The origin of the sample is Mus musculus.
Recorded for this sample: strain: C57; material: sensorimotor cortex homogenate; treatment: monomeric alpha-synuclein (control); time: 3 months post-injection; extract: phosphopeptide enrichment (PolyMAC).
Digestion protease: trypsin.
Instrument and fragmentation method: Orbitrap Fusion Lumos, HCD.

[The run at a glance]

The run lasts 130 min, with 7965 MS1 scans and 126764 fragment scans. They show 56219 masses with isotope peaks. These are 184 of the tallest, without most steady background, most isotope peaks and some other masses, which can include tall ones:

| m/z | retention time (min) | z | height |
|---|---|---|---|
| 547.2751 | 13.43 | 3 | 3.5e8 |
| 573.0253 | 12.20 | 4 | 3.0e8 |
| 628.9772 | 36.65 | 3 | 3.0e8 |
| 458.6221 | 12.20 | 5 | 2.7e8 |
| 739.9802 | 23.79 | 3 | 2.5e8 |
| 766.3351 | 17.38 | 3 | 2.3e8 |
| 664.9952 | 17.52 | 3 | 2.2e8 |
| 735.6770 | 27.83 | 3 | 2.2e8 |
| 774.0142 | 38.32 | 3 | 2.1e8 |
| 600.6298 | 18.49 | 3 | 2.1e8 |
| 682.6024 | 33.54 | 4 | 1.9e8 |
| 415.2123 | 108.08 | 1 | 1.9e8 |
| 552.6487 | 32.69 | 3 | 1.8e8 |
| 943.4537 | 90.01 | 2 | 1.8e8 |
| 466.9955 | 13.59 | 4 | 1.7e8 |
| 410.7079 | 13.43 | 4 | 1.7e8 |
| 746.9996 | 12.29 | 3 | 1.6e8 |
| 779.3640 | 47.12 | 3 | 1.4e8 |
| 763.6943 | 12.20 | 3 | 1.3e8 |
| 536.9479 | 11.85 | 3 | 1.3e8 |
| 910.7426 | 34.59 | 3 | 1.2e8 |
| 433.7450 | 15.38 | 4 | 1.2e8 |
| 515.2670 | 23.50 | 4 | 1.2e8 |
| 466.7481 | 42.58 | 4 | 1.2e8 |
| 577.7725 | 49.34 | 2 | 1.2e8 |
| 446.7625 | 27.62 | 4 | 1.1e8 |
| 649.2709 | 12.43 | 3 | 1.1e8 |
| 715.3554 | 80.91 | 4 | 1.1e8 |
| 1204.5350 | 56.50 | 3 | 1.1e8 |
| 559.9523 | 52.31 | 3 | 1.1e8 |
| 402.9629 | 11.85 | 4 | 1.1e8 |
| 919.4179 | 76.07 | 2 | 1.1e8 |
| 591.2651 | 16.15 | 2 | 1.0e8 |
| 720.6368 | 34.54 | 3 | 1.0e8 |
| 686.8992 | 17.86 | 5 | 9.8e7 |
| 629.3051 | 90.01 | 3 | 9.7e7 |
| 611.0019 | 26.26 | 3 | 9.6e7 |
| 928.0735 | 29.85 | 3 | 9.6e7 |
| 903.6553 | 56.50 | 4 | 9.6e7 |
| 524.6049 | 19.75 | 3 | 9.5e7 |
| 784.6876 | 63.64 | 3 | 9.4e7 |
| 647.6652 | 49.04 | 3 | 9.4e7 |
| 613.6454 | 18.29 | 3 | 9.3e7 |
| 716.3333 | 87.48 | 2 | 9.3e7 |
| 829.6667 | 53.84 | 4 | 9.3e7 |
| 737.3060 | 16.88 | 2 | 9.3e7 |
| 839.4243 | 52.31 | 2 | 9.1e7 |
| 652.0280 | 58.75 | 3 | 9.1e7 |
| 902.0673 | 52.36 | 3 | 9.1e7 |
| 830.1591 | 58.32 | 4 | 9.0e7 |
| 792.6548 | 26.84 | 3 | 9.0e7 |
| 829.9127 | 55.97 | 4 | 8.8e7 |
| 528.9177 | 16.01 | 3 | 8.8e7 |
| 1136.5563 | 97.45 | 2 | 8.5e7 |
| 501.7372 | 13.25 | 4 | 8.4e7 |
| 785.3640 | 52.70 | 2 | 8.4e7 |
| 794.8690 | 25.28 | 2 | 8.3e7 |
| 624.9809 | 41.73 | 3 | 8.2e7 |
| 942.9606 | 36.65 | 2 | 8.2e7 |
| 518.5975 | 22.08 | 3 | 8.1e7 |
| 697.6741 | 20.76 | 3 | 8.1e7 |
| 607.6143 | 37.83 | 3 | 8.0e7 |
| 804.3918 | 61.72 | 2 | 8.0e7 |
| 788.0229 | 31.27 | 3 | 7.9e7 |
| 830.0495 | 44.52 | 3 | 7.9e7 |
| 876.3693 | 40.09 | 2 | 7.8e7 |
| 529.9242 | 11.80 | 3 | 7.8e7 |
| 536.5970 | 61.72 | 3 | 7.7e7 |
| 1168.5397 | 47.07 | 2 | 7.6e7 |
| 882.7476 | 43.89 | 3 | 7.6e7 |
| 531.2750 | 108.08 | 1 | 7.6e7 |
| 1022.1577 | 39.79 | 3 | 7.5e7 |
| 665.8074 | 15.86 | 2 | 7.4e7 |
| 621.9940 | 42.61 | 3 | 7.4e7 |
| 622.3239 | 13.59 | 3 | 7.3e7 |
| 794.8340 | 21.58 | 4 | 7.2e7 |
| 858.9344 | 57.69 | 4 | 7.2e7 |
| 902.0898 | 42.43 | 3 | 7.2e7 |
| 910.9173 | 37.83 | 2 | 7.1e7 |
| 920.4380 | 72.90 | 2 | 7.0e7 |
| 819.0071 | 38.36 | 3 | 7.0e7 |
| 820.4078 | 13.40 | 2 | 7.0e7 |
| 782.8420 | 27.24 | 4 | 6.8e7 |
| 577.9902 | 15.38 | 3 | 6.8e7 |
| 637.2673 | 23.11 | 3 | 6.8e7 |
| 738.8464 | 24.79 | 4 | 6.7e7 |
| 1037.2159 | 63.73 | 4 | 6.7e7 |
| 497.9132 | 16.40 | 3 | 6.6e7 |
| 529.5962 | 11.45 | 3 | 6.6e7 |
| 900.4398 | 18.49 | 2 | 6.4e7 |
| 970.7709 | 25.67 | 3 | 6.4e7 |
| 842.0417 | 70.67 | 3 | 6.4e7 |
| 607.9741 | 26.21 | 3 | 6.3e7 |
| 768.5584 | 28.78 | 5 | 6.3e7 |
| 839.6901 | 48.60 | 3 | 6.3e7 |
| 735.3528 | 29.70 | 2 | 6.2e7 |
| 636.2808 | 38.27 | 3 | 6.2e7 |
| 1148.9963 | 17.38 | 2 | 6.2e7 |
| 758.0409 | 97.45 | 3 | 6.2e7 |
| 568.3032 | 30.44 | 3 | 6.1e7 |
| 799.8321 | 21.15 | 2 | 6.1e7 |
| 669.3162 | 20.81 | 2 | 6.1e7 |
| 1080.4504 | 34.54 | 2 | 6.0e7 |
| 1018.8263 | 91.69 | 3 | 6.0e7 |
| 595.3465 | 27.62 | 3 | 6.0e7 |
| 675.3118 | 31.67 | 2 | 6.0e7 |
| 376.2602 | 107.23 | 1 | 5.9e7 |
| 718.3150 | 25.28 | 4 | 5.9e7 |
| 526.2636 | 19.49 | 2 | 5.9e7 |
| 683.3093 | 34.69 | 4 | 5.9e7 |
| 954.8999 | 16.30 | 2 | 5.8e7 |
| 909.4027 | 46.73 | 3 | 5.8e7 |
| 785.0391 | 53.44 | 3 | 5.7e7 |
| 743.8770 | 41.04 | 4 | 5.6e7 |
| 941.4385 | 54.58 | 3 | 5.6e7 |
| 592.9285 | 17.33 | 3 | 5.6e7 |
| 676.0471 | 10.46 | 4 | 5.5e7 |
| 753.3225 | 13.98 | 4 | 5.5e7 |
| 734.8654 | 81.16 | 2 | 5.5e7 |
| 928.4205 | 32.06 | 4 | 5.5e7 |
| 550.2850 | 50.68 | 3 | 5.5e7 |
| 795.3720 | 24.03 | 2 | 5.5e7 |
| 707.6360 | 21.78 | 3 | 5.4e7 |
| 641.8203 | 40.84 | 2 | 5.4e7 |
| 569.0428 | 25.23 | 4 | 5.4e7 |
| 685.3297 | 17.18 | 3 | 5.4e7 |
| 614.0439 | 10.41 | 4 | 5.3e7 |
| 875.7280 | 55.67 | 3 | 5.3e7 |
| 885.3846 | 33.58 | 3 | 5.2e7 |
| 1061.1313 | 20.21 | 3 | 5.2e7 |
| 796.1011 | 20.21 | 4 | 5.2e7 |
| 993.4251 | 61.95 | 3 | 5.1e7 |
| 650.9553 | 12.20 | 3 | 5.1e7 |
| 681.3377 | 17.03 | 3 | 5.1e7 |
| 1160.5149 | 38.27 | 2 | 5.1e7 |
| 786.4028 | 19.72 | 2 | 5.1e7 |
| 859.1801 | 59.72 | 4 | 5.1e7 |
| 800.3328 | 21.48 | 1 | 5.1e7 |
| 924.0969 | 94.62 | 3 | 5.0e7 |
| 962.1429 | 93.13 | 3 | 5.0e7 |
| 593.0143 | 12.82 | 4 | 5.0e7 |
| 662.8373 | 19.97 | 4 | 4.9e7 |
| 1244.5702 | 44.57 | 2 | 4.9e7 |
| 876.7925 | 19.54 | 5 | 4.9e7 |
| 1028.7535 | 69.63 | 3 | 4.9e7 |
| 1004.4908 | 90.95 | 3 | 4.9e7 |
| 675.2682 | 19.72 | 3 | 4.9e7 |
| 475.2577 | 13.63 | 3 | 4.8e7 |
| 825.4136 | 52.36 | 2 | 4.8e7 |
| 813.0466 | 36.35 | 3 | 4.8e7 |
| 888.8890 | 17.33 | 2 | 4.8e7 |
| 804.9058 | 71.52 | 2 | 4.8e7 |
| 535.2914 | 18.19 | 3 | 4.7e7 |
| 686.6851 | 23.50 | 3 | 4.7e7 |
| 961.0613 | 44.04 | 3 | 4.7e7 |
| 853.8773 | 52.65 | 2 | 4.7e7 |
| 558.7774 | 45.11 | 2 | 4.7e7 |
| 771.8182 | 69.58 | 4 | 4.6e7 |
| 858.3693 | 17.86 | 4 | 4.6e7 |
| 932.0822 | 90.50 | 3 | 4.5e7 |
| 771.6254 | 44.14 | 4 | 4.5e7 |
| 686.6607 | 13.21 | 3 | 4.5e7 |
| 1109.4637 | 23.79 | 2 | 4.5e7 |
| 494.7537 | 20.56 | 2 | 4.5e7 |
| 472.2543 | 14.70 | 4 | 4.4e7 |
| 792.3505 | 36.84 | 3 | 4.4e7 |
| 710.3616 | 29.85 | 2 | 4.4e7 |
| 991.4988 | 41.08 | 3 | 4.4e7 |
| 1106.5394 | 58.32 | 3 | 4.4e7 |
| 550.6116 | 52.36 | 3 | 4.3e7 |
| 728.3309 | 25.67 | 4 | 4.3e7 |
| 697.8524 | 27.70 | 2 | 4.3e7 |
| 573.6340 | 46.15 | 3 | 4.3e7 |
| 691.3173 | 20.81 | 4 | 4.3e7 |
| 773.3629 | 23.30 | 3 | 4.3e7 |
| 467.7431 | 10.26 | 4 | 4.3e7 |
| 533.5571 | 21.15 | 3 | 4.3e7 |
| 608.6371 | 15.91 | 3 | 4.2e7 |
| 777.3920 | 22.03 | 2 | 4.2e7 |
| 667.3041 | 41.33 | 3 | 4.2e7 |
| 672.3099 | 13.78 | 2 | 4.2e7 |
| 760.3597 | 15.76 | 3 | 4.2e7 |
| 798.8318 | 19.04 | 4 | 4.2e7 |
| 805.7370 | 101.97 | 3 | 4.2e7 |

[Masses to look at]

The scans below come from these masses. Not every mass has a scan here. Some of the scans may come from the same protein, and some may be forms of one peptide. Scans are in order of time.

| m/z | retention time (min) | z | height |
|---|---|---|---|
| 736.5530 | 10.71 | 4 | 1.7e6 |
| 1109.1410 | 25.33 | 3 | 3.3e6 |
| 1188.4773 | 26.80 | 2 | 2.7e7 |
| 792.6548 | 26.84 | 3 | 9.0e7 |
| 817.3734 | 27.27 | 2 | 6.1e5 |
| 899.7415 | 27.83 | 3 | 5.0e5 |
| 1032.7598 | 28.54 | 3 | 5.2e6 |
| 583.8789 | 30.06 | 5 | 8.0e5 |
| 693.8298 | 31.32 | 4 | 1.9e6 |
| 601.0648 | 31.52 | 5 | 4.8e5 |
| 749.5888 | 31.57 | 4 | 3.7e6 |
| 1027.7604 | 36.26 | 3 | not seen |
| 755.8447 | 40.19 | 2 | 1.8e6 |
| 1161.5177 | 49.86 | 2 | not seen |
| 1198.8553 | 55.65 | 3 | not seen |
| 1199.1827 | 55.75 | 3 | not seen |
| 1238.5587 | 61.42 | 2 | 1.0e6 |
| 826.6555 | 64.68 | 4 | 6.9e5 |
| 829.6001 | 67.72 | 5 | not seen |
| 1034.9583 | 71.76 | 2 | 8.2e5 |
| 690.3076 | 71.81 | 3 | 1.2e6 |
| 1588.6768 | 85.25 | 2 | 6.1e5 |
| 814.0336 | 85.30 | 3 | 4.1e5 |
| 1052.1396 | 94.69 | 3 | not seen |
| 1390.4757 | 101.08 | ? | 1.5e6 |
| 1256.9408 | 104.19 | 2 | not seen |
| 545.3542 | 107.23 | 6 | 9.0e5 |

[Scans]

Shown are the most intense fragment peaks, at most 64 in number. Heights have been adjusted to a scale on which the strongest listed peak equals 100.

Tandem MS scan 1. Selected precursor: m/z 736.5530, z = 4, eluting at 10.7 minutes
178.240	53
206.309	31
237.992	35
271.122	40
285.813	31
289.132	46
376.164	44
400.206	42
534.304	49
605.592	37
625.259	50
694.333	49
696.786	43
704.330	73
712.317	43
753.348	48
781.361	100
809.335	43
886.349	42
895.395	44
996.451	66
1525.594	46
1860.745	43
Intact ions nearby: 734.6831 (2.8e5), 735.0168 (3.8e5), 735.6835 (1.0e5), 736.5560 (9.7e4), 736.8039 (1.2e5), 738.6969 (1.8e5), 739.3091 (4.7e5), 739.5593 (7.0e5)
Assignment: C[Carbamidomethyl]KSPT[Phospho]SDHVN[Deamidated]GHC[Carbamidomethyl]TSPTSQSC[Carbamidomethyl]SSGKR
Estimated confidence: 30%
Could also be: C[Carbamidomethyl]KSPTSDHVNGHC[Carbamidomethyl]TS[Phospho]PTSQSC[Carbamidomethyl]SSGKR picked at isotope +1 (prob. 15%)
Matched peaks (best match): y7 781.361, y9 996.451, y6 694.333, y5 534.304, b2 289.132, b3 376.164, b2-H2O 271.122

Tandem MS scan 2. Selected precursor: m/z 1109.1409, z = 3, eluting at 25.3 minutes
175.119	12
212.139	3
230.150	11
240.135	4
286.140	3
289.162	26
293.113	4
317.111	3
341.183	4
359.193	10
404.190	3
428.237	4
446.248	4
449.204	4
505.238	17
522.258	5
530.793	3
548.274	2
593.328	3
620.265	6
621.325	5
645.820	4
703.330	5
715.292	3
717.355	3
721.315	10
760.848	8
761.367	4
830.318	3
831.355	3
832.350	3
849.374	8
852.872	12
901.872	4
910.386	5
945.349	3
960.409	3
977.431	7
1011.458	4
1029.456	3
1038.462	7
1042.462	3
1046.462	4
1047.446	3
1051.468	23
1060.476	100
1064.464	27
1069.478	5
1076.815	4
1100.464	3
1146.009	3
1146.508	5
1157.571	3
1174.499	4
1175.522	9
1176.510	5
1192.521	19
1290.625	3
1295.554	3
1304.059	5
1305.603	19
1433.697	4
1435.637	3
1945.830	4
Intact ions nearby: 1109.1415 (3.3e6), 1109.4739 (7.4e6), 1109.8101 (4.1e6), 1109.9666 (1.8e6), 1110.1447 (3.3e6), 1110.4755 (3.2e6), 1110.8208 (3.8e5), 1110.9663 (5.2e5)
Assignment: TKEYVSNDATQS[Phospho]DDEEKLQSQQTDTDGGR
Estimated confidence: 60%
Could also be: TKEYVSNDAT[Phospho]QSDDEEKLQSQQTDTDGGR (prob. 35%); TKEYVS[Phospho]NDATQSDDEEKLQSQQTDTDGGR (prob. 5%)
The fragments leave the site open.
Matched peaks (best match): y10 1064.464, y3 289.162, y11 1192.521, y12 1305.603, y5 505.238, y1 175.119, b2 230.150, y7 721.315, b3 359.193, y8 849.374, y9 977.431, y6 620.265, y21-H3PO4^2 M+1 1146.508, b4 522.258, y24-H3PO4^2 1304.059, b5 621.325, b3-H2O 341.183, y13 1433.697, y10-H2O 1046.462, int(EY) 293.113, a5 593.328, y21-H3PO4^2 1146.009, y8-NH3 832.350, y4 404.190, y10-NH3 1047.446, y13^2 717.355, y9-NH3 960.409, b2-H2O 212.139, int(SND) 317.111, y8-H2O 831.355

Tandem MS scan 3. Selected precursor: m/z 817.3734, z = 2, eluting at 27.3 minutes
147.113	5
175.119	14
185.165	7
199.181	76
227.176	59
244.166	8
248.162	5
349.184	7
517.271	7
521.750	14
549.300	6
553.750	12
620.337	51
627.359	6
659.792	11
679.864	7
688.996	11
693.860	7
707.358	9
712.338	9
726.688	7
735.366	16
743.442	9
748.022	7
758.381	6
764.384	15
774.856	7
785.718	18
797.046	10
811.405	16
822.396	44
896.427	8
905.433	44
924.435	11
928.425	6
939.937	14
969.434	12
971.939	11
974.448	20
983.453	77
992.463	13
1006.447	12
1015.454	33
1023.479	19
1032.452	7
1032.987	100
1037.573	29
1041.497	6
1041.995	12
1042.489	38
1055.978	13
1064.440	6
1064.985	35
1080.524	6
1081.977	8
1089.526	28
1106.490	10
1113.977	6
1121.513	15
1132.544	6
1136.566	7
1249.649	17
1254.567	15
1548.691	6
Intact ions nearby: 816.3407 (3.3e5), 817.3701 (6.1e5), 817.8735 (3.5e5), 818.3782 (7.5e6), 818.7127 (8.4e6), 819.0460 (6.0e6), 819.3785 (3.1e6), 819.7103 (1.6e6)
Assignment: S[Phospho]LSGSTNTVSSEGVTK
Estimated confidence: 65%
Could also be: SLSGSTNT[Phospho]VSSEGVTK (prob. 10%); SLSGS[Phospho]TNTVSSEGVTK (prob. 10%)
The fragments leave the site open.
Matched peaks (best match): y6 620.337, y7 707.358, y1 147.113, y2 248.162

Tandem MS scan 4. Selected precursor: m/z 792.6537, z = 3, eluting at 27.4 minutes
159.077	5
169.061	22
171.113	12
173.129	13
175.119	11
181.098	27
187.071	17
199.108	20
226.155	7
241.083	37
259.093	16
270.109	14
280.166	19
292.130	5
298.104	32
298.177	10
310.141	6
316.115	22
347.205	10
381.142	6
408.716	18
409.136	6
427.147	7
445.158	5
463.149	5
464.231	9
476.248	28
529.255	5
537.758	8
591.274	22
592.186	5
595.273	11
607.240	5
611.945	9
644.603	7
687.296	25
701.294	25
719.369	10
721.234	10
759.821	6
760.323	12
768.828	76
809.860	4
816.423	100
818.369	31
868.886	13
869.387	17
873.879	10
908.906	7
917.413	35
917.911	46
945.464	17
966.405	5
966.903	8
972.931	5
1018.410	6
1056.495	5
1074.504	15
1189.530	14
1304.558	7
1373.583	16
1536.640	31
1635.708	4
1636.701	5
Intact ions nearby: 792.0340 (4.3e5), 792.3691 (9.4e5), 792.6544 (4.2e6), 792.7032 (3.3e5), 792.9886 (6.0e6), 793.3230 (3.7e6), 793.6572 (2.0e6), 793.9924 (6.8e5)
Assignment: EGEEPTVYS[Phospho]DDEEPKDETAR
Estimated confidence: 99%
Matched peaks: y7 816.423, y13-H3PO4^2 768.828, y16-H3PO4^2 M+1 917.911, int(EE-H2O) 241.083, y16-H3PO4^2 917.413, b3-H2O 298.104, y13-H3PO4 1536.640, y14-H3PO4^2 818.369, y4 476.248, int(PT-H2O) 181.098, y12-H3PO4^2 687.296, y5 591.274, b2-H2O 169.061, b3 316.115, int(PT) 199.108, int(PTV-H2O) 280.166, y7^2 408.716, y15-H3PO4^2 M+1 869.387, y8 945.464, b2 187.071, int(EE) 259.093, y12-H3PO4 1373.583, y9 1074.504, y10 1189.530, y15-H3PO4^2 868.886, int(PT-CO) 171.113, y1 175.119, y10^2 595.273, y3 347.205, int(PTV) 298.177, y6 719.369, y8-H2O^2 464.231, y16^2 M+1 966.903, y9^2 537.758, b4-H2O 427.147, int(PK) 226.155, y11 1304.558, y14-H3PO4 M+1 1636.701, y9-H2O 1056.495, a2 159.077, b4 445.158, y16^2 966.405, y14-H3PO4 1635.708

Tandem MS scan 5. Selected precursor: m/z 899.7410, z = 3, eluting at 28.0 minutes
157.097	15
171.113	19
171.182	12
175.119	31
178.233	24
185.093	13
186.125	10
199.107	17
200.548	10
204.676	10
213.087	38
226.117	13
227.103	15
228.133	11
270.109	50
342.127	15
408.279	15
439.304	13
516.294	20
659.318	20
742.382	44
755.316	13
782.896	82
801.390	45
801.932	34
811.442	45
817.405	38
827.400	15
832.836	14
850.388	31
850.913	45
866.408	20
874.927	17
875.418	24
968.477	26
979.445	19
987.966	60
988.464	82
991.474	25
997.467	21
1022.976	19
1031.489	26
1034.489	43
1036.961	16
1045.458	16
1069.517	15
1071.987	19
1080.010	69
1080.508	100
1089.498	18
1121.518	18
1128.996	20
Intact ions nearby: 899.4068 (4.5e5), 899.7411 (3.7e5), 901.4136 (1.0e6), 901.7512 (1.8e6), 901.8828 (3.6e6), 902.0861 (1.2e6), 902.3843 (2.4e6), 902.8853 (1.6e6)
Assignment: VAGPDPSPEDS[Phospho]PNQRTPEPEAAQAR picked at isotope +1
Estimated confidence: 98%
Matched peaks: y20-H3PO4^2 M+1 1080.508, y14^2 782.896, y18-H3PO4^2 M+1 988.464, y20-H3PO4^2 1080.010, y18-H3PO4^2 987.966, int(GPD) 270.109, y7 742.382, y15-H3PO4^2 817.405, y1 175.119, b9 850.388, y19-H3PO4^2 1031.489, y9 968.477, y5 516.294, y20^2 1128.996, y15^2 866.408, b2 171.113, y16-H3PO4^2 874.927, y18^2 1036.961, y10 1069.517, int(PED) 342.127, int(AGP) 226.117, b3 228.133

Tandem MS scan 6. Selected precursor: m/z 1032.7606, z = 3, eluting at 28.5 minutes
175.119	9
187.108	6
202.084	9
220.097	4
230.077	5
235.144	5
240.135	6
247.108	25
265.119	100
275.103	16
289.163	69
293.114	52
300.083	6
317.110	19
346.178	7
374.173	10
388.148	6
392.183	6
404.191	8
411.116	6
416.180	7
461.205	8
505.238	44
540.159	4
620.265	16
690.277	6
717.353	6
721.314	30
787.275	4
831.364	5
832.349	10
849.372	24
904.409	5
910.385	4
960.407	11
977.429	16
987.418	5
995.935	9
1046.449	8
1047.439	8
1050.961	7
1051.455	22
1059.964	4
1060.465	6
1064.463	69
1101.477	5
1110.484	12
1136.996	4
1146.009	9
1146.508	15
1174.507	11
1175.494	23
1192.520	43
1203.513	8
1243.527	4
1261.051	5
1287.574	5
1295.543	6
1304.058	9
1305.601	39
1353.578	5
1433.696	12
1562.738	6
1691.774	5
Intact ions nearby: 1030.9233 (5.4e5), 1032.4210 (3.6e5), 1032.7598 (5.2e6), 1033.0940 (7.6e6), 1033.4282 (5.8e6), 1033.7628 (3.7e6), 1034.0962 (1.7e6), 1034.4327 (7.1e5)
Assignment: EYVSNDATQS[Phospho]DDEEKLQSQQTDTDGGR
Estimated confidence: 98%
Matched peaks: a2 265.119, y10 1064.463, y3 289.163, b2 293.114, y5 505.238, y11 1192.520, y12 1305.601, y7 721.314, y8 849.372, y11-NH3 1175.494, int(SND) 317.110, y9 977.429, b2-H2O 275.103, y6 620.265, y21-H3PO4^2 M+1 1146.508, y13 1433.696, y20-H3PO4^2 1110.484, y9-NH3 960.407, y11-H2O 1174.507, b3-H2O 374.173, y8-NH3 832.349, y21-H3PO4^2 1146.009, y1 175.119, int(SN) 202.084, y24-H3PO4^2 1304.058, y18-H3PO4^2 995.935, y10-NH3 1047.439, y22-H3PO4^2 1203.513, y4 404.191, b4-H2O 461.205, y10-H2O 1046.449, y8-H2O^2 416.180, y19-H3PO4^2 M+1 1060.465, int(VS) 187.108, b3 392.183, y14 1562.738, y13^2 717.353, b6-H2O 690.277, int(SNDA) 388.148, y15 1691.774, y25-H3PO4^2 1353.578, int(ND) 230.077, y8-H2O 831.364, y19-H3PO4^2 1059.964

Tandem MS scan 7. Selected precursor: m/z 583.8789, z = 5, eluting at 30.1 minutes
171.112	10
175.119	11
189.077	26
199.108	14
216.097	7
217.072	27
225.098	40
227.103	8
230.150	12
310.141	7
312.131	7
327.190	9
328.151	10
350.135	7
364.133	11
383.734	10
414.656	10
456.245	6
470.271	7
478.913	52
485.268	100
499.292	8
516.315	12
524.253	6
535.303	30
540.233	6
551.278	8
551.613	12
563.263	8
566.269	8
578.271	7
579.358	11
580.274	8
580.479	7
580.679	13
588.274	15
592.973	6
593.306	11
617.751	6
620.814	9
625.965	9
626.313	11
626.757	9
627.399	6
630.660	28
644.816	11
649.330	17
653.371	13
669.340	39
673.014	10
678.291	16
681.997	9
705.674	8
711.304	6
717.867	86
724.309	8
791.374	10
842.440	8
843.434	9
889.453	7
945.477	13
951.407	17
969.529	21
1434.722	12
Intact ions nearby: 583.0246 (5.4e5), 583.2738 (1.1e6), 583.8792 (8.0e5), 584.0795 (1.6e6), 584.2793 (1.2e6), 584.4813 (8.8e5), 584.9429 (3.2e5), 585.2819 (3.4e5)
Assignment: SHSPT[Phospho]HTPTPETKPPTEDELHQQIK
Estimated confidence: 45%
Could also be: SHSPTHT[Phospho]PTPETKPPTEDELHQQIK (prob. 35%); SHS[Phospho]PTHTPTPETKPPTEDELHQQIK (prob. 15%)
The fragments leave the site open.
Matched peaks (best match): y12^2 717.867, y12^3 478.913, b2 225.098, y11^2 669.340, y16^3 630.660, int(TP) 199.108, y16^2 945.477, y5 653.371, p-NH3^5 M+1 580.679, y4 516.315, y12 1434.722, int(TK) 230.150, b6^2 364.133, int(TP-CO) 171.112, int(TPE) 328.151, b7^2 414.656, y6^2 383.734, b11^2 626.757, y5^2 327.190, y10^2 620.814, p-H2O^5 580.274, int(PE) 227.103, y4-NH3 499.292, int(TPE-H2O) 310.141, p-NH3^5 580.479, b3 312.131, int(PETK) 456.245, b11-H2O^2 617.751, int(PPTED) 540.233

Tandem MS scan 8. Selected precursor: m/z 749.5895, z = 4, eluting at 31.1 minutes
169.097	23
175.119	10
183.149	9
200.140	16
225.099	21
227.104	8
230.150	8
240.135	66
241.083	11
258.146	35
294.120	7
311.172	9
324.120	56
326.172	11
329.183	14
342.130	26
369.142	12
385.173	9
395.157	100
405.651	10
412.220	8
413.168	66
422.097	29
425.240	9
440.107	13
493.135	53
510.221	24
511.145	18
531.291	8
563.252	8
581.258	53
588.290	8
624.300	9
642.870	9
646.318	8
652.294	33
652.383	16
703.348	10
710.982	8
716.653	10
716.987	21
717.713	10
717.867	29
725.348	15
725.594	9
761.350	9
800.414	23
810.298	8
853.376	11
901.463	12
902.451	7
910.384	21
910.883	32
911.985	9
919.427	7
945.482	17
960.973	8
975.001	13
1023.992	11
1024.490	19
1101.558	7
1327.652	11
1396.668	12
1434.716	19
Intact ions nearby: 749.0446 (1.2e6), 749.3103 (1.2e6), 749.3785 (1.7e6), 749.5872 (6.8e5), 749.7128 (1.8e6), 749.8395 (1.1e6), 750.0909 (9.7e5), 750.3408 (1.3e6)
Assignment: SHS[Phospho]PTHT[Phospho]PTPETKPPTEDELHQQIK
Estimated confidence: 35%
Could also be: SHS[Phospho]PT[Phospho]HTPTPETKPPTEDELHQQIK (prob. 15%)
The fragments leave the site open.
Matched peaks (best match): y12^2 717.867, b2 225.099, y12 1434.716, y16^2 945.482, b7-H3PO4^2 405.651, b7-H3PO4 810.298, b3-H3PO4 294.120

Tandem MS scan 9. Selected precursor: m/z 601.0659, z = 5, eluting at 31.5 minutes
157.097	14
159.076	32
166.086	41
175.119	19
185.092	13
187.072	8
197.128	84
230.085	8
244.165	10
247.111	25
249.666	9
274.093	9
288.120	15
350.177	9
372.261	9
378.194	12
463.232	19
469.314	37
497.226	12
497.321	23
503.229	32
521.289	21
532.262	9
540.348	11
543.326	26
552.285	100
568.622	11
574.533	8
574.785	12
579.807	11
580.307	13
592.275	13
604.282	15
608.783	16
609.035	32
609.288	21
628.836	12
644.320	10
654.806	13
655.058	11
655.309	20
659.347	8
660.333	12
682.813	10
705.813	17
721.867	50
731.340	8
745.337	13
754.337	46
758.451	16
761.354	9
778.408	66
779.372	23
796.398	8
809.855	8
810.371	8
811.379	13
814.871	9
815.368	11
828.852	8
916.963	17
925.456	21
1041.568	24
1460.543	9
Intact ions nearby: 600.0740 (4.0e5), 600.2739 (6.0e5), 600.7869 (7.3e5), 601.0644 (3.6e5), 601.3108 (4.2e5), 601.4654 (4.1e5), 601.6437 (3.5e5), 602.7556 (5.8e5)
Assignment: TGEPSPPHDVLHEPPDTVS[Phospho]DDDKDHGK
Estimated confidence: 35%
Could also be: TGEPSPPHDVLHEPPDT[Phospho]VSDDDKDHGK (prob. 20%)
The fragments leave the site open.
Matched peaks (best match): y14-H3PO4^2 754.337, b2 159.076, y13-H3PO4^2 705.813, b3 288.120, y6^2 350.177
Probable second peptide in the scan: VM[Oxidation]LGETNPADSKPGTIR/3 at m/z 601.31, with y1 175.119, b2 247.111, y5 543.326, y7 758.451, b7 761.354, y10 1041.568

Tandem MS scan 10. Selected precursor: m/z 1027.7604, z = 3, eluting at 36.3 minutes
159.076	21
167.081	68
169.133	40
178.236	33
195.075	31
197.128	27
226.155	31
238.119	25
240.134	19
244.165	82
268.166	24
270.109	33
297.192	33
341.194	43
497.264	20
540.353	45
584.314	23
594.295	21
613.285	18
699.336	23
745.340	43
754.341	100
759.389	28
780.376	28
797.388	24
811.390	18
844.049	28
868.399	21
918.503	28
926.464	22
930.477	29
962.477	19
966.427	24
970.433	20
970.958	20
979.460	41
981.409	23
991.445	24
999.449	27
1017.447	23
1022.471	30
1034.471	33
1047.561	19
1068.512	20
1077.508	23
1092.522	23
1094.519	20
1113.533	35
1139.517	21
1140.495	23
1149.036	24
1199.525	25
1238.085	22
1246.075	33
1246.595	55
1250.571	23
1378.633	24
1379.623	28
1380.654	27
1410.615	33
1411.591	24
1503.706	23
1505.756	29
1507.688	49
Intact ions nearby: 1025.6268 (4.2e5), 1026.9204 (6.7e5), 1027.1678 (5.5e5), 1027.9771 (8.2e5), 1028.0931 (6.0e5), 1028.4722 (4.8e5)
Assignment: TGEPS[Phospho]PPHDVLHEPPDTVS[Phospho]DDDKDHGK
Estimated confidence: 55%
Could also be: TGEPS[Phospho]PPHDVLHEPPDT[Phospho]VSDDDKDHGK (prob. 25%); T[Phospho]GEPSPPHDVLHEPPDTVS[Phospho]DDDKDHGK (prob. 5%)
The fragments leave the site open.
Matched peaks (best match): y14-H3PO4^2 754.341, y14-H3PO4 1507.688, y3 341.194, y13-H3PO4 1410.615, b3-H2O 270.109, b10-H3PO4 999.449, b13-H3PO4 1378.633, y6 699.336, y5 584.314, b2 159.076

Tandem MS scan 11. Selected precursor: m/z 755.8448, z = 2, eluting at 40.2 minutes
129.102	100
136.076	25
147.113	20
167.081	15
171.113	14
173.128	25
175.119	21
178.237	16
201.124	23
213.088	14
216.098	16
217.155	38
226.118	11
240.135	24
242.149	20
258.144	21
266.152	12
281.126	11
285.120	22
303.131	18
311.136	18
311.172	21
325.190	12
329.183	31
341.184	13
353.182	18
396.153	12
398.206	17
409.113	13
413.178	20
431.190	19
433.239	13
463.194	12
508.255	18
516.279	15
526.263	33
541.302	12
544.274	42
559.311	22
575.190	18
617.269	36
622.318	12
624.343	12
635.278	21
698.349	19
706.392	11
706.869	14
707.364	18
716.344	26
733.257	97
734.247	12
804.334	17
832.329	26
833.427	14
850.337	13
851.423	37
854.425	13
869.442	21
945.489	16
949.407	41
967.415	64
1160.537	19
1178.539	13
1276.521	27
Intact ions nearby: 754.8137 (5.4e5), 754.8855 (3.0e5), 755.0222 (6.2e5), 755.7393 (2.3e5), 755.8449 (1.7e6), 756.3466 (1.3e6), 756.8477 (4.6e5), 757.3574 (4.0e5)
Assignment: AGISSQPGSS[Phospho]PSGTVV
Estimated confidence: 70%
Could also be: AGISSQPGS[Phospho]SPSGTVV (prob. 15%)
The fragments leave the site open.
Matched peaks (best match): y10 967.415, b6 544.274, y10-H2O 949.407, y2 217.155, b6-H2O 526.263, b4 329.183, b14-H2O 1276.521, int(GIS-H2O) 240.135, y6 559.311, int(SSQ-H2O) 285.120, y10-H3PO4 869.442, b4-H2O 311.172, int(GIS) 258.144, b3 242.149, b8 698.349, int(SSQ) 303.131, b5-H2O 398.206, a6 516.279, int(PGSS[Phospho]) 409.113, y6-H2O 541.302

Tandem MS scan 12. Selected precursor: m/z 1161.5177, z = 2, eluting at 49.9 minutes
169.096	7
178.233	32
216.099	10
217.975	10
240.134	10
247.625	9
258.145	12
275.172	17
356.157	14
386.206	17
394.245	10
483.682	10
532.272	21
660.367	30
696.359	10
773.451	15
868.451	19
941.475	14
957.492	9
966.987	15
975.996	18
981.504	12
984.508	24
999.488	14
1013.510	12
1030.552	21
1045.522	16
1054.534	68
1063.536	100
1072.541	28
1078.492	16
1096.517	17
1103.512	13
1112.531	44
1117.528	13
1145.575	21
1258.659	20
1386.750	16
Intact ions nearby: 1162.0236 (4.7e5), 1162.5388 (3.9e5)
Assignment: SAS[Phospho]QSS[Phospho]LDKLDQELKEQQK
Estimated confidence: 30%
Could also be: SASQS[Phospho]S[Phospho]LDKLDQELKEQQK (prob. 30%); SAS[Phospho]QS[Phospho]SLDKLDQELKEQQK (prob. 20%); S[Phospho]ASQSS[Phospho]LDKLDQELKEQQK (prob. 10%)
The fragments leave the site open.
Matched peaks (best match): p-H3PO4^2 1112.531, y5 660.367, y9 1145.575, y4 532.272, y8 1030.552, y10 1258.659, y3-NH3 386.206, y2 275.172, y11 1386.750, y6 773.451, b4-H3PO4 356.157, y2-NH3 258.145

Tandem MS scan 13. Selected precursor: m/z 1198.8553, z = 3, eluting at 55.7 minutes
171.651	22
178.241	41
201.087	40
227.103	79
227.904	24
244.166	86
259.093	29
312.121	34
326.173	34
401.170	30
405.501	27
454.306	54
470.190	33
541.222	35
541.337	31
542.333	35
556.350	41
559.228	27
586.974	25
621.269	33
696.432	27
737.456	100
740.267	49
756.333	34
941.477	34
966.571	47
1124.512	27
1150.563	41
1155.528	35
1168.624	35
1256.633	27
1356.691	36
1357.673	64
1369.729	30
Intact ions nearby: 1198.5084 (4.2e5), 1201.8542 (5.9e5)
Assignment: AEEAASASADGDPS[Phospho]GEEEEPEVTSSDTGAPVSPLPK picked at isotope +1
Estimated confidence: 45%
Could also be: AEEAASAS[Phospho]ADGDPSGEEEEPEVTSSDTGAPVSPLPK picked at isotope +1 (prob. 25%); AEEAAS[Phospho]ASADGDPSGEEEEPEVTSSDTGAPVSPLPK picked at isotope +1 (prob. 20%)
The fragments leave the site open.
Matched peaks (best match): y7 737.456, y2 244.166, int(EP) 227.103, y4 454.306, y10 966.571, b2 201.087, y14 1356.691, b6-H2O 541.222, y12 1168.624, int(PEV) 326.173, b3-H2O 312.121, y5 541.337, b4 401.170, int(EE) 259.093, b6 559.228

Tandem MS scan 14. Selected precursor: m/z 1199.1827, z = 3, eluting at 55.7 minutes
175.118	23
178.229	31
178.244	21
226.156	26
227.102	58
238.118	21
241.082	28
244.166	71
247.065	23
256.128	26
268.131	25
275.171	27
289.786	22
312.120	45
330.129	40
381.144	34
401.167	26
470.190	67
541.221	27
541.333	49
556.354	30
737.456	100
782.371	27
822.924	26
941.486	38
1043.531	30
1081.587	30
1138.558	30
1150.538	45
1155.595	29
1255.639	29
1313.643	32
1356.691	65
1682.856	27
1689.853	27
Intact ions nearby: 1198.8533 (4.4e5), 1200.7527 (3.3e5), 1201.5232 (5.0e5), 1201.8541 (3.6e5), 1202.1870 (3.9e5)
Assignment: AEEAASASADGDPS[Phospho]GEEEEPEVTSSDTGAPVSPLPK picked at isotope +2
Estimated confidence: 20%
Could also be: AEEAAS[Phospho]ASADGDPSGEEEEPEVTSSDTGAPVSPLPK picked at isotope +2 (prob. 20%); AEEAASAS[Phospho]ADGDPSGEEEEPEVTSSDTGAPVSPLPK picked at isotope +2 (prob. 20%)
The fragments leave the site open.
Matched peaks (best match): y7 737.456, y2 244.166, y14 1356.691, y5 541.333, b3-H2O 312.120, b3 330.129, y11 1081.587, y13 1255.639, b6-H2O 541.221, b4 401.167, y2-H2O 226.156

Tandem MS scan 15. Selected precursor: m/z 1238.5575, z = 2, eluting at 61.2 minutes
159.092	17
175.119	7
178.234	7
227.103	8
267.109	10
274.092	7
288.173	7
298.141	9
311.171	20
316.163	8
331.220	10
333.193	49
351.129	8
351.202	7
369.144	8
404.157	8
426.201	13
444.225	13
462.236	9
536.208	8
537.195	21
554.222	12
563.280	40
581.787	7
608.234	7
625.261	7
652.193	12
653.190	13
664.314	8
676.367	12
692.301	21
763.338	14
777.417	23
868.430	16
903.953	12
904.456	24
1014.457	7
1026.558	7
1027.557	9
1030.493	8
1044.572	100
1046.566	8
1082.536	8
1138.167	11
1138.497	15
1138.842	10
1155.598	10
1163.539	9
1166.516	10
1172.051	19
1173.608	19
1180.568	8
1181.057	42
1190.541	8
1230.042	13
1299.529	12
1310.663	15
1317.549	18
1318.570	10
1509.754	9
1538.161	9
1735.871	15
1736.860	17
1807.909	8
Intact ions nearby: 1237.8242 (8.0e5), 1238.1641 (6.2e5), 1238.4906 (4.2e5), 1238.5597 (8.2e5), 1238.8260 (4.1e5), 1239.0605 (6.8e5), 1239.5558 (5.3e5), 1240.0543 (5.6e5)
Assignment: QS[Phospho]STADAPEAQHEPGITITEWK
Estimated confidence: 40%
Could also be: QSS[Phospho]TADAPEAQHEPGITITEWK (prob. 35%); QSST[Phospho]ADAPEAQHEPGITITEWK (prob. 25%)
The fragments leave the site open.
Matched peaks (best match): y9 1044.572, y2 333.193, y4 563.280, y16^2 M+1 904.456, y6 777.417, int(PEAQHE) 692.301, y10 1173.608, y15 M+1 1736.860, imm W 159.092, y15^2 868.430, y11 1310.663, y15 1735.871, int(PEAQ) 426.201, p-NH3^2 1230.042, b6-NH3 653.190, y3-H2O 444.225, b6-H2O 652.193, y5 676.367, y16^2 903.953, y10-H2O 1155.598, int(HE) 267.109, y13 1509.754, y9-NH3 1027.557, y3 462.236, int(APE) 298.141, y2-NH3 316.163, int(PE) 227.103, y9-H2O 1026.558

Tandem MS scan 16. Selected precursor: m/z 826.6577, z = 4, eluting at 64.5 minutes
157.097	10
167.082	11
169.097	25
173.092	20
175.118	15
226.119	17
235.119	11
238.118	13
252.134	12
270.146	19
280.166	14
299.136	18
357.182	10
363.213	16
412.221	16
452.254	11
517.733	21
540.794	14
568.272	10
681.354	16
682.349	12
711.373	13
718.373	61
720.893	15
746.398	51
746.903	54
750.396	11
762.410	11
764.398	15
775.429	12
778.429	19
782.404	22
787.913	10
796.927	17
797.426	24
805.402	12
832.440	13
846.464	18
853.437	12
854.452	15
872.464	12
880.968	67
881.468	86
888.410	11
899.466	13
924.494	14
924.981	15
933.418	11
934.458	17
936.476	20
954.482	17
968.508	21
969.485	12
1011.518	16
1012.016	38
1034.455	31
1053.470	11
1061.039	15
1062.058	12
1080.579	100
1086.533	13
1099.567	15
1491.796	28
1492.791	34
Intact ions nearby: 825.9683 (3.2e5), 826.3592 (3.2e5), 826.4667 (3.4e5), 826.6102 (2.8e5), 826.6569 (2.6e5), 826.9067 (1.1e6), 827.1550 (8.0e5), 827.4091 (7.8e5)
Assignment: TAS[Phospho]PLSTAAATMVSSSPATPSNIPHKPSQSTAK
Estimated confidence: 60%
Could also be: TASPLS[Phospho]TAAATMVSSSPATPSNIPHKPSQSTAK (prob. 25%); TASPLST[Phospho]AAATMVSSSPATPSNIPHKPSQSTAK (prob. 15%)
The fragments leave the site open.
Matched peaks (best match): y10 1080.579, y17^2 M+1 881.468, y17^2 880.968, y7 718.373, y14^2 M+1 746.903, y14^2 746.398, y20^2 M+1 1012.016, y14 M+1 1492.791, b11-H2O 1034.455, y14 1491.796, int(PA) 169.097, y15^2 M+1 797.426, b9-H3PO4 782.404, b2 173.092, int(PAT) 270.146, int(PSN) 299.136, y8 846.464, y15^2 796.927, b11-H3PO4 954.482, int(PHK) 363.213, int(PSNI) 412.221, y20^2 1011.518, y21^2 1061.039, y18^2 924.494, y10^2 540.794, y16^2 832.440, b8-H3PO4 711.373, y17-NH3^2 872.464, int(PAT-H2O) 252.134, b10-H3PO4 853.437, b10-H2O 933.418, b5-H3PO4 452.254, int(PH) 235.119, int(PATPSN) 568.272, y15-H2O^2 787.913

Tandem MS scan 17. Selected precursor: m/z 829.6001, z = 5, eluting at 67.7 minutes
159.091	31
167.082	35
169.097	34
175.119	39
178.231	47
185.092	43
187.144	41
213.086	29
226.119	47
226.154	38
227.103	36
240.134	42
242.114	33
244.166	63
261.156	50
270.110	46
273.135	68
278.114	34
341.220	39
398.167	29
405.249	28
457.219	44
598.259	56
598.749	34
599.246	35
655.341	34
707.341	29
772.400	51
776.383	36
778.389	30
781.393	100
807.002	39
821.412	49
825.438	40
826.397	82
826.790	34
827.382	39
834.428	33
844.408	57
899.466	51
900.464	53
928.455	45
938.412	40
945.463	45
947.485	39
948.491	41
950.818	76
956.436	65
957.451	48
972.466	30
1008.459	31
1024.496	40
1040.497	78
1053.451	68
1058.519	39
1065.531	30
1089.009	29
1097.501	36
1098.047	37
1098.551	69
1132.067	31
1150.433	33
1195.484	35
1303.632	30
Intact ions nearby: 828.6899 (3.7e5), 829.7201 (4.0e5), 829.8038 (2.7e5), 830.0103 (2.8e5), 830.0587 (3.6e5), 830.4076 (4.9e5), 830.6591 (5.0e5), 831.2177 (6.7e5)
Assignment: no peptide assigned

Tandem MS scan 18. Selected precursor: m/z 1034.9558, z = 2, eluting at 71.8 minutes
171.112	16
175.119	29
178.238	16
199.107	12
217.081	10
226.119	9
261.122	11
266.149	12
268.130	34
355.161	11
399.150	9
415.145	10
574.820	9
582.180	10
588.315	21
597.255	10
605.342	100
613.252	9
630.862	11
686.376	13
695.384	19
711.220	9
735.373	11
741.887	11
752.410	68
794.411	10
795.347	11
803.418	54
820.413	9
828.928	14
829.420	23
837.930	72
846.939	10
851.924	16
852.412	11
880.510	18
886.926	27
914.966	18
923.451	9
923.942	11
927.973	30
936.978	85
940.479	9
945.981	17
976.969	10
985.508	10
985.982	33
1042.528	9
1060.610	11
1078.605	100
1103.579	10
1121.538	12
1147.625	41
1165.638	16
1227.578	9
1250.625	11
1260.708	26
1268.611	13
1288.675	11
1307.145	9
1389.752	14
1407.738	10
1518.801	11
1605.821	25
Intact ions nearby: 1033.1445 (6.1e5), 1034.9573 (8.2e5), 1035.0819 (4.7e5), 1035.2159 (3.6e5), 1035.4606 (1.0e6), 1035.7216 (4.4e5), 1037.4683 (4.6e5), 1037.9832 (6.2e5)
Assignment: TPS[Phospho]SEEIS[Phospho]PTKFPGLYR
Estimated confidence: 95%
Matched peaks: y5 605.342, y9 1078.605, y6 752.410, y14-H3PO4^2 803.418, y10-H3PO4 1147.625, b3-H3PO4 268.130, y1 175.119, y15-H3PO4^2 886.926, y11-H3PO4 1260.708, y14-H3PO4 1605.821, y5-NH3 588.315, y12-H3PO4^2 695.384, y7 880.510, a2 171.112, y12-H3PO4 1389.752, b2 199.107, b4-H3PO4 355.161, y11-H3PO4^2 630.862, y14^2 852.412, y13-H3PO4 1518.801, y6-NH3 735.373, int(SE) 217.081, b5 582.180, b6-H3PO4 613.252, b6 711.220, y10-H2O 1227.578

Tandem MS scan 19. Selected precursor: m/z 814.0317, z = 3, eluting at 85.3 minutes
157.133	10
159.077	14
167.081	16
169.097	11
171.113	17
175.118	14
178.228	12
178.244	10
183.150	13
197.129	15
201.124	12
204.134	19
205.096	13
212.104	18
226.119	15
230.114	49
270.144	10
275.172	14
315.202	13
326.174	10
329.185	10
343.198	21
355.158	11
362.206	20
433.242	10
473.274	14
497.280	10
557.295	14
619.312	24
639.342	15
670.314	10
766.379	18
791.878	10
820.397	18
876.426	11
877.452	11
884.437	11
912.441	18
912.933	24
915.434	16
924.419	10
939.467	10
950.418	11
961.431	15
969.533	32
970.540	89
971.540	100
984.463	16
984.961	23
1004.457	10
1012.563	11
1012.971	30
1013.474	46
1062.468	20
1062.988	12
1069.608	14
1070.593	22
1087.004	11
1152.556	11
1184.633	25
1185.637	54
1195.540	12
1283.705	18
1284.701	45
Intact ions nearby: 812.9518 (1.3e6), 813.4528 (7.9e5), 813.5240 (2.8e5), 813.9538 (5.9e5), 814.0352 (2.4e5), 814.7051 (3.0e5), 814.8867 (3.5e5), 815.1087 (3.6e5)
Assignment: GLFGGSGQT[Phospho]FDREELFGEASAGK
Estimated confidence: 85%
Matched peaks: y20-H3PO4^2 M+1 1013.474, y20-H3PO4^2 1012.971, y7 619.312, y19-H3PO4^2 M+1 984.961, y4 362.206, y2 204.134, y8 766.379, y17-H3PO4^2 912.441, b2 171.113, y19-H3PO4^2 984.463, y17^2 961.431, y3 275.172, y5 433.242

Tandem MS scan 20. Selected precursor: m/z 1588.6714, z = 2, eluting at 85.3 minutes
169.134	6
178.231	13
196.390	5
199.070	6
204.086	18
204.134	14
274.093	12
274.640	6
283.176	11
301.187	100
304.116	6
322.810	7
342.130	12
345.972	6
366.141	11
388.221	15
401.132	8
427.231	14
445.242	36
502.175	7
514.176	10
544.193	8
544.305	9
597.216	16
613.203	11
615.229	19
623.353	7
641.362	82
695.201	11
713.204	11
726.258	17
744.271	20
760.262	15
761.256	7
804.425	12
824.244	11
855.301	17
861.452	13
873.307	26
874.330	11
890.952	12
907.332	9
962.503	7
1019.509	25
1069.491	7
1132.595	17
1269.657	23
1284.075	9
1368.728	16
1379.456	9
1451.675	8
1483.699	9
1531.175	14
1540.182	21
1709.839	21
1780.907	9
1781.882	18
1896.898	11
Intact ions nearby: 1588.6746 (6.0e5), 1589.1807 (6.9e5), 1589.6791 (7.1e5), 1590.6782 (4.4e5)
Assignment: [Acetyl]-ASES[Phospho]DTEEFYDAPEDVHLGTGYPVGSPGK
Estimated confidence: 45%
Could also be: [Acetyl]-AS[Phospho]ESDTEEFYDAPEDVHLGTGYPVGSPGK (prob. 35%); [Acetyl]-ASESDT[Phospho]EEFYDAPEDVHLGTGYPVGSPGK (prob. 15%)
The fragments leave the site open.
Matched peaks (best match): y3 301.187, y7 641.362, y5 445.242, b8-H3PO4 873.307, y11 1019.509, y13 1269.657, y17 1709.839, b7-H3PO4 744.271, b6-H3PO4 615.229, y12 1132.595, y14 1368.728, y4 388.221, y2 204.134, y5-H2O 427.231, y9 861.452, int(PED) 342.130, y8 804.425, y18^2 890.952, b7-H2O 824.244, b6 713.204, y3-H2O 283.176, b6-H2O 695.201, b5-H3PO4 514.176, y6 544.305, y18 1780.907, y10 962.503, y7-H2O 623.353

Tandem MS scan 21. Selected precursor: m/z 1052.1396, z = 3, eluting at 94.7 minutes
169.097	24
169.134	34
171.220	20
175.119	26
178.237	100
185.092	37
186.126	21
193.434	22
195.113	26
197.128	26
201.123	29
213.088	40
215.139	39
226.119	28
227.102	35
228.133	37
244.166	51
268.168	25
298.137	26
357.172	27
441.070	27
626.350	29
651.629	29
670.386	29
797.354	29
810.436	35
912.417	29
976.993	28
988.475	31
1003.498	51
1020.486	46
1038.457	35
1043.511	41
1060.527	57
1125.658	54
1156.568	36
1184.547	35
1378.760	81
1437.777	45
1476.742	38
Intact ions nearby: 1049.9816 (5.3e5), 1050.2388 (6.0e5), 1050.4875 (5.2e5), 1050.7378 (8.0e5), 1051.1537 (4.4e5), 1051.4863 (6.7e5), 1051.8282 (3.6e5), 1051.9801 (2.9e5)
Assignment: no confident match

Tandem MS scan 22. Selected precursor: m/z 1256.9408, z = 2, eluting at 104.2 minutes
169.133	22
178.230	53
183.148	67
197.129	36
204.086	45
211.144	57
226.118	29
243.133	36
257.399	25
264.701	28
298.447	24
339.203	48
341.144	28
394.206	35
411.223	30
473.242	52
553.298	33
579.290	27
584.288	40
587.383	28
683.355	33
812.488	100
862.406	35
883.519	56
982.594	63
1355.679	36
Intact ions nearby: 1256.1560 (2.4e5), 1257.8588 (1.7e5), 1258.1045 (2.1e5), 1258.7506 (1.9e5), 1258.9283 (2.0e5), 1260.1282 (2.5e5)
Assignment: no confident match

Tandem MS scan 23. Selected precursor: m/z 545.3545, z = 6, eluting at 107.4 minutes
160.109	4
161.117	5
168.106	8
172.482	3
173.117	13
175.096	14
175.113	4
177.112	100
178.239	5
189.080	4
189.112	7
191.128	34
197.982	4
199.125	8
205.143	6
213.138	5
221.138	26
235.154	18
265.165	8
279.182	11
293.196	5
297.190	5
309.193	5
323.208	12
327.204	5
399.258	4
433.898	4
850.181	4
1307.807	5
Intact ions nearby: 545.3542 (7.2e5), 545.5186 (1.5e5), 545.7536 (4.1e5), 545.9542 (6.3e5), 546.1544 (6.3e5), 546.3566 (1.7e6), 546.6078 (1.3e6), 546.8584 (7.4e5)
Assignment: no peptide assigned

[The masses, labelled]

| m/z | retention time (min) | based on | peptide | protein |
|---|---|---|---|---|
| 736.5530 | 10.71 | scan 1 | C[Carbamidomethyl]KSPT[Phospho]SDHVN[Deamidated]GHC[Carbamidomethyl]TSPTSQSC[Carbamidomethyl]SSGKR (only a guess) | Stxbp5l, if the peptide is right |
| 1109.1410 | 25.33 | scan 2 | TKEYVSNDATQS[Phospho]DDEEKLQSQQTDTDGGR (site uncertain) | Wdr44 |
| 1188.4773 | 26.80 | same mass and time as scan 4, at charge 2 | EGEEPTVYS[Phospho]DDEEPKDETAR | Pgrmc1 |
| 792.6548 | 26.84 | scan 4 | EGEEPTVYS[Phospho]DDEEPKDETAR | Pgrmc1 |
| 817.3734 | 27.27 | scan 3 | S[Phospho]LSGSTNTVSSEGVTK (uncertain) | Stxbp5l, if the peptide is right |
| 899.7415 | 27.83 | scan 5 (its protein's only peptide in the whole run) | VAGPDPSPEDS[Phospho]PNQRTPEPEAAQAR picked at isotope +1 | Sowahb (rests on one peptide) |
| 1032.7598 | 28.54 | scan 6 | EYVSNDATQS[Phospho]DDEEKLQSQQTDTDGGR | Wdr44 |
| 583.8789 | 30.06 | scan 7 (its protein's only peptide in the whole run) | SHSPT[Phospho]HTPTPETKPPTEDELHQQIK (site uncertain) | Rgs7 (rests on one peptide) |
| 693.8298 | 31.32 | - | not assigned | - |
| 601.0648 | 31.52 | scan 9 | TGEPSPPHDVLHEPPDTVS[Phospho]DDDKDHGK (only a guess) | Ralbp1, if the peptide is right |
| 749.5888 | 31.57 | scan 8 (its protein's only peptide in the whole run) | SHS[Phospho]PTHT[Phospho]PTPETKPPTEDELHQQIK (only a guess) | Rgs7, if the peptide is right (rests on one peptide) |
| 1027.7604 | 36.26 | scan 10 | TGEPS[Phospho]PPHDVLHEPPDTVS[Phospho]DDDKDHGK (site uncertain) | Ralbp1 |
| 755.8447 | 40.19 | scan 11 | AGISSQPGSS[Phospho]PSGTVV (site uncertain) | a variant or close relative of Dmwd |
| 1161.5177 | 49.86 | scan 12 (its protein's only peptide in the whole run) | SAS[Phospho]QSS[Phospho]LDKLDQELKEQQK (site uncertain) | Spag9 (rests on one peptide) |
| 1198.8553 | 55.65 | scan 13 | AEEAASASADGDPS[Phospho]GEEEEPEVTSSDTGAPVSPLPK picked at isotope +1 (site uncertain) | Dmwd |
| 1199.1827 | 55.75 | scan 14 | AEEAASASADGDPS[Phospho]GEEEEPEVTSSDTGAPVSPLPK picked at isotope +2 (only a guess) | Dmwd, if the peptide is right |
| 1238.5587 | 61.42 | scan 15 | QS[Phospho]STADAPEAQHEPGITITEWK (site uncertain) | Phkb |
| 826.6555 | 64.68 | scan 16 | TAS[Phospho]PLSTAAATMVSSSPATPSNIPHKPSQSTAK (site uncertain) | Clip1 |
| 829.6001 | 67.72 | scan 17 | not assigned | - |
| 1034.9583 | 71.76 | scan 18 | TPS[Phospho]SEEIS[Phospho]PTKFPGLYR | Ralbp1 |
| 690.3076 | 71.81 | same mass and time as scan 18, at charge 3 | TPS[Phospho]SEEIS[Phospho]PTKFPGLYR | Ralbp1 |
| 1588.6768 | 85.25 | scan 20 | [Acetyl]-ASES[Phospho]DTEEFYDAPEDVHLGTGYPVGSPGK (site uncertain) | Wdr44 |
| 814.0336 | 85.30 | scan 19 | GLFGGSGQT[Phospho]FDREELFGEASAGK | Stxbp5l |
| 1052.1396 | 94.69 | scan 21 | not assigned | - |
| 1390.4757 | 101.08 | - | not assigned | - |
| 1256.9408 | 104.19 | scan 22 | not assigned | - |
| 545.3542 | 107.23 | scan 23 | not assigned | - |

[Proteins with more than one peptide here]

- Scans 2, 6 and 20: 3 peptides of WD repeat-containing protein 44 (Wdr44, Q6NVE8). These scans cover residues 2-30 and 394-422 of its 915 residues.
- Scans 10 and 18: 2 peptides of RalA-binding protein 1 (Ralbp1, Q62172). These scans cover residues 27-70 of its 648 residues. Scan 9 may belong here too.
- Scans 11 and 13: 2 peptides of Dystrophia myotonica WD repeat-containing protein (Dmwd, Q08274) or of its close relatives. Scan 14 may belong here too.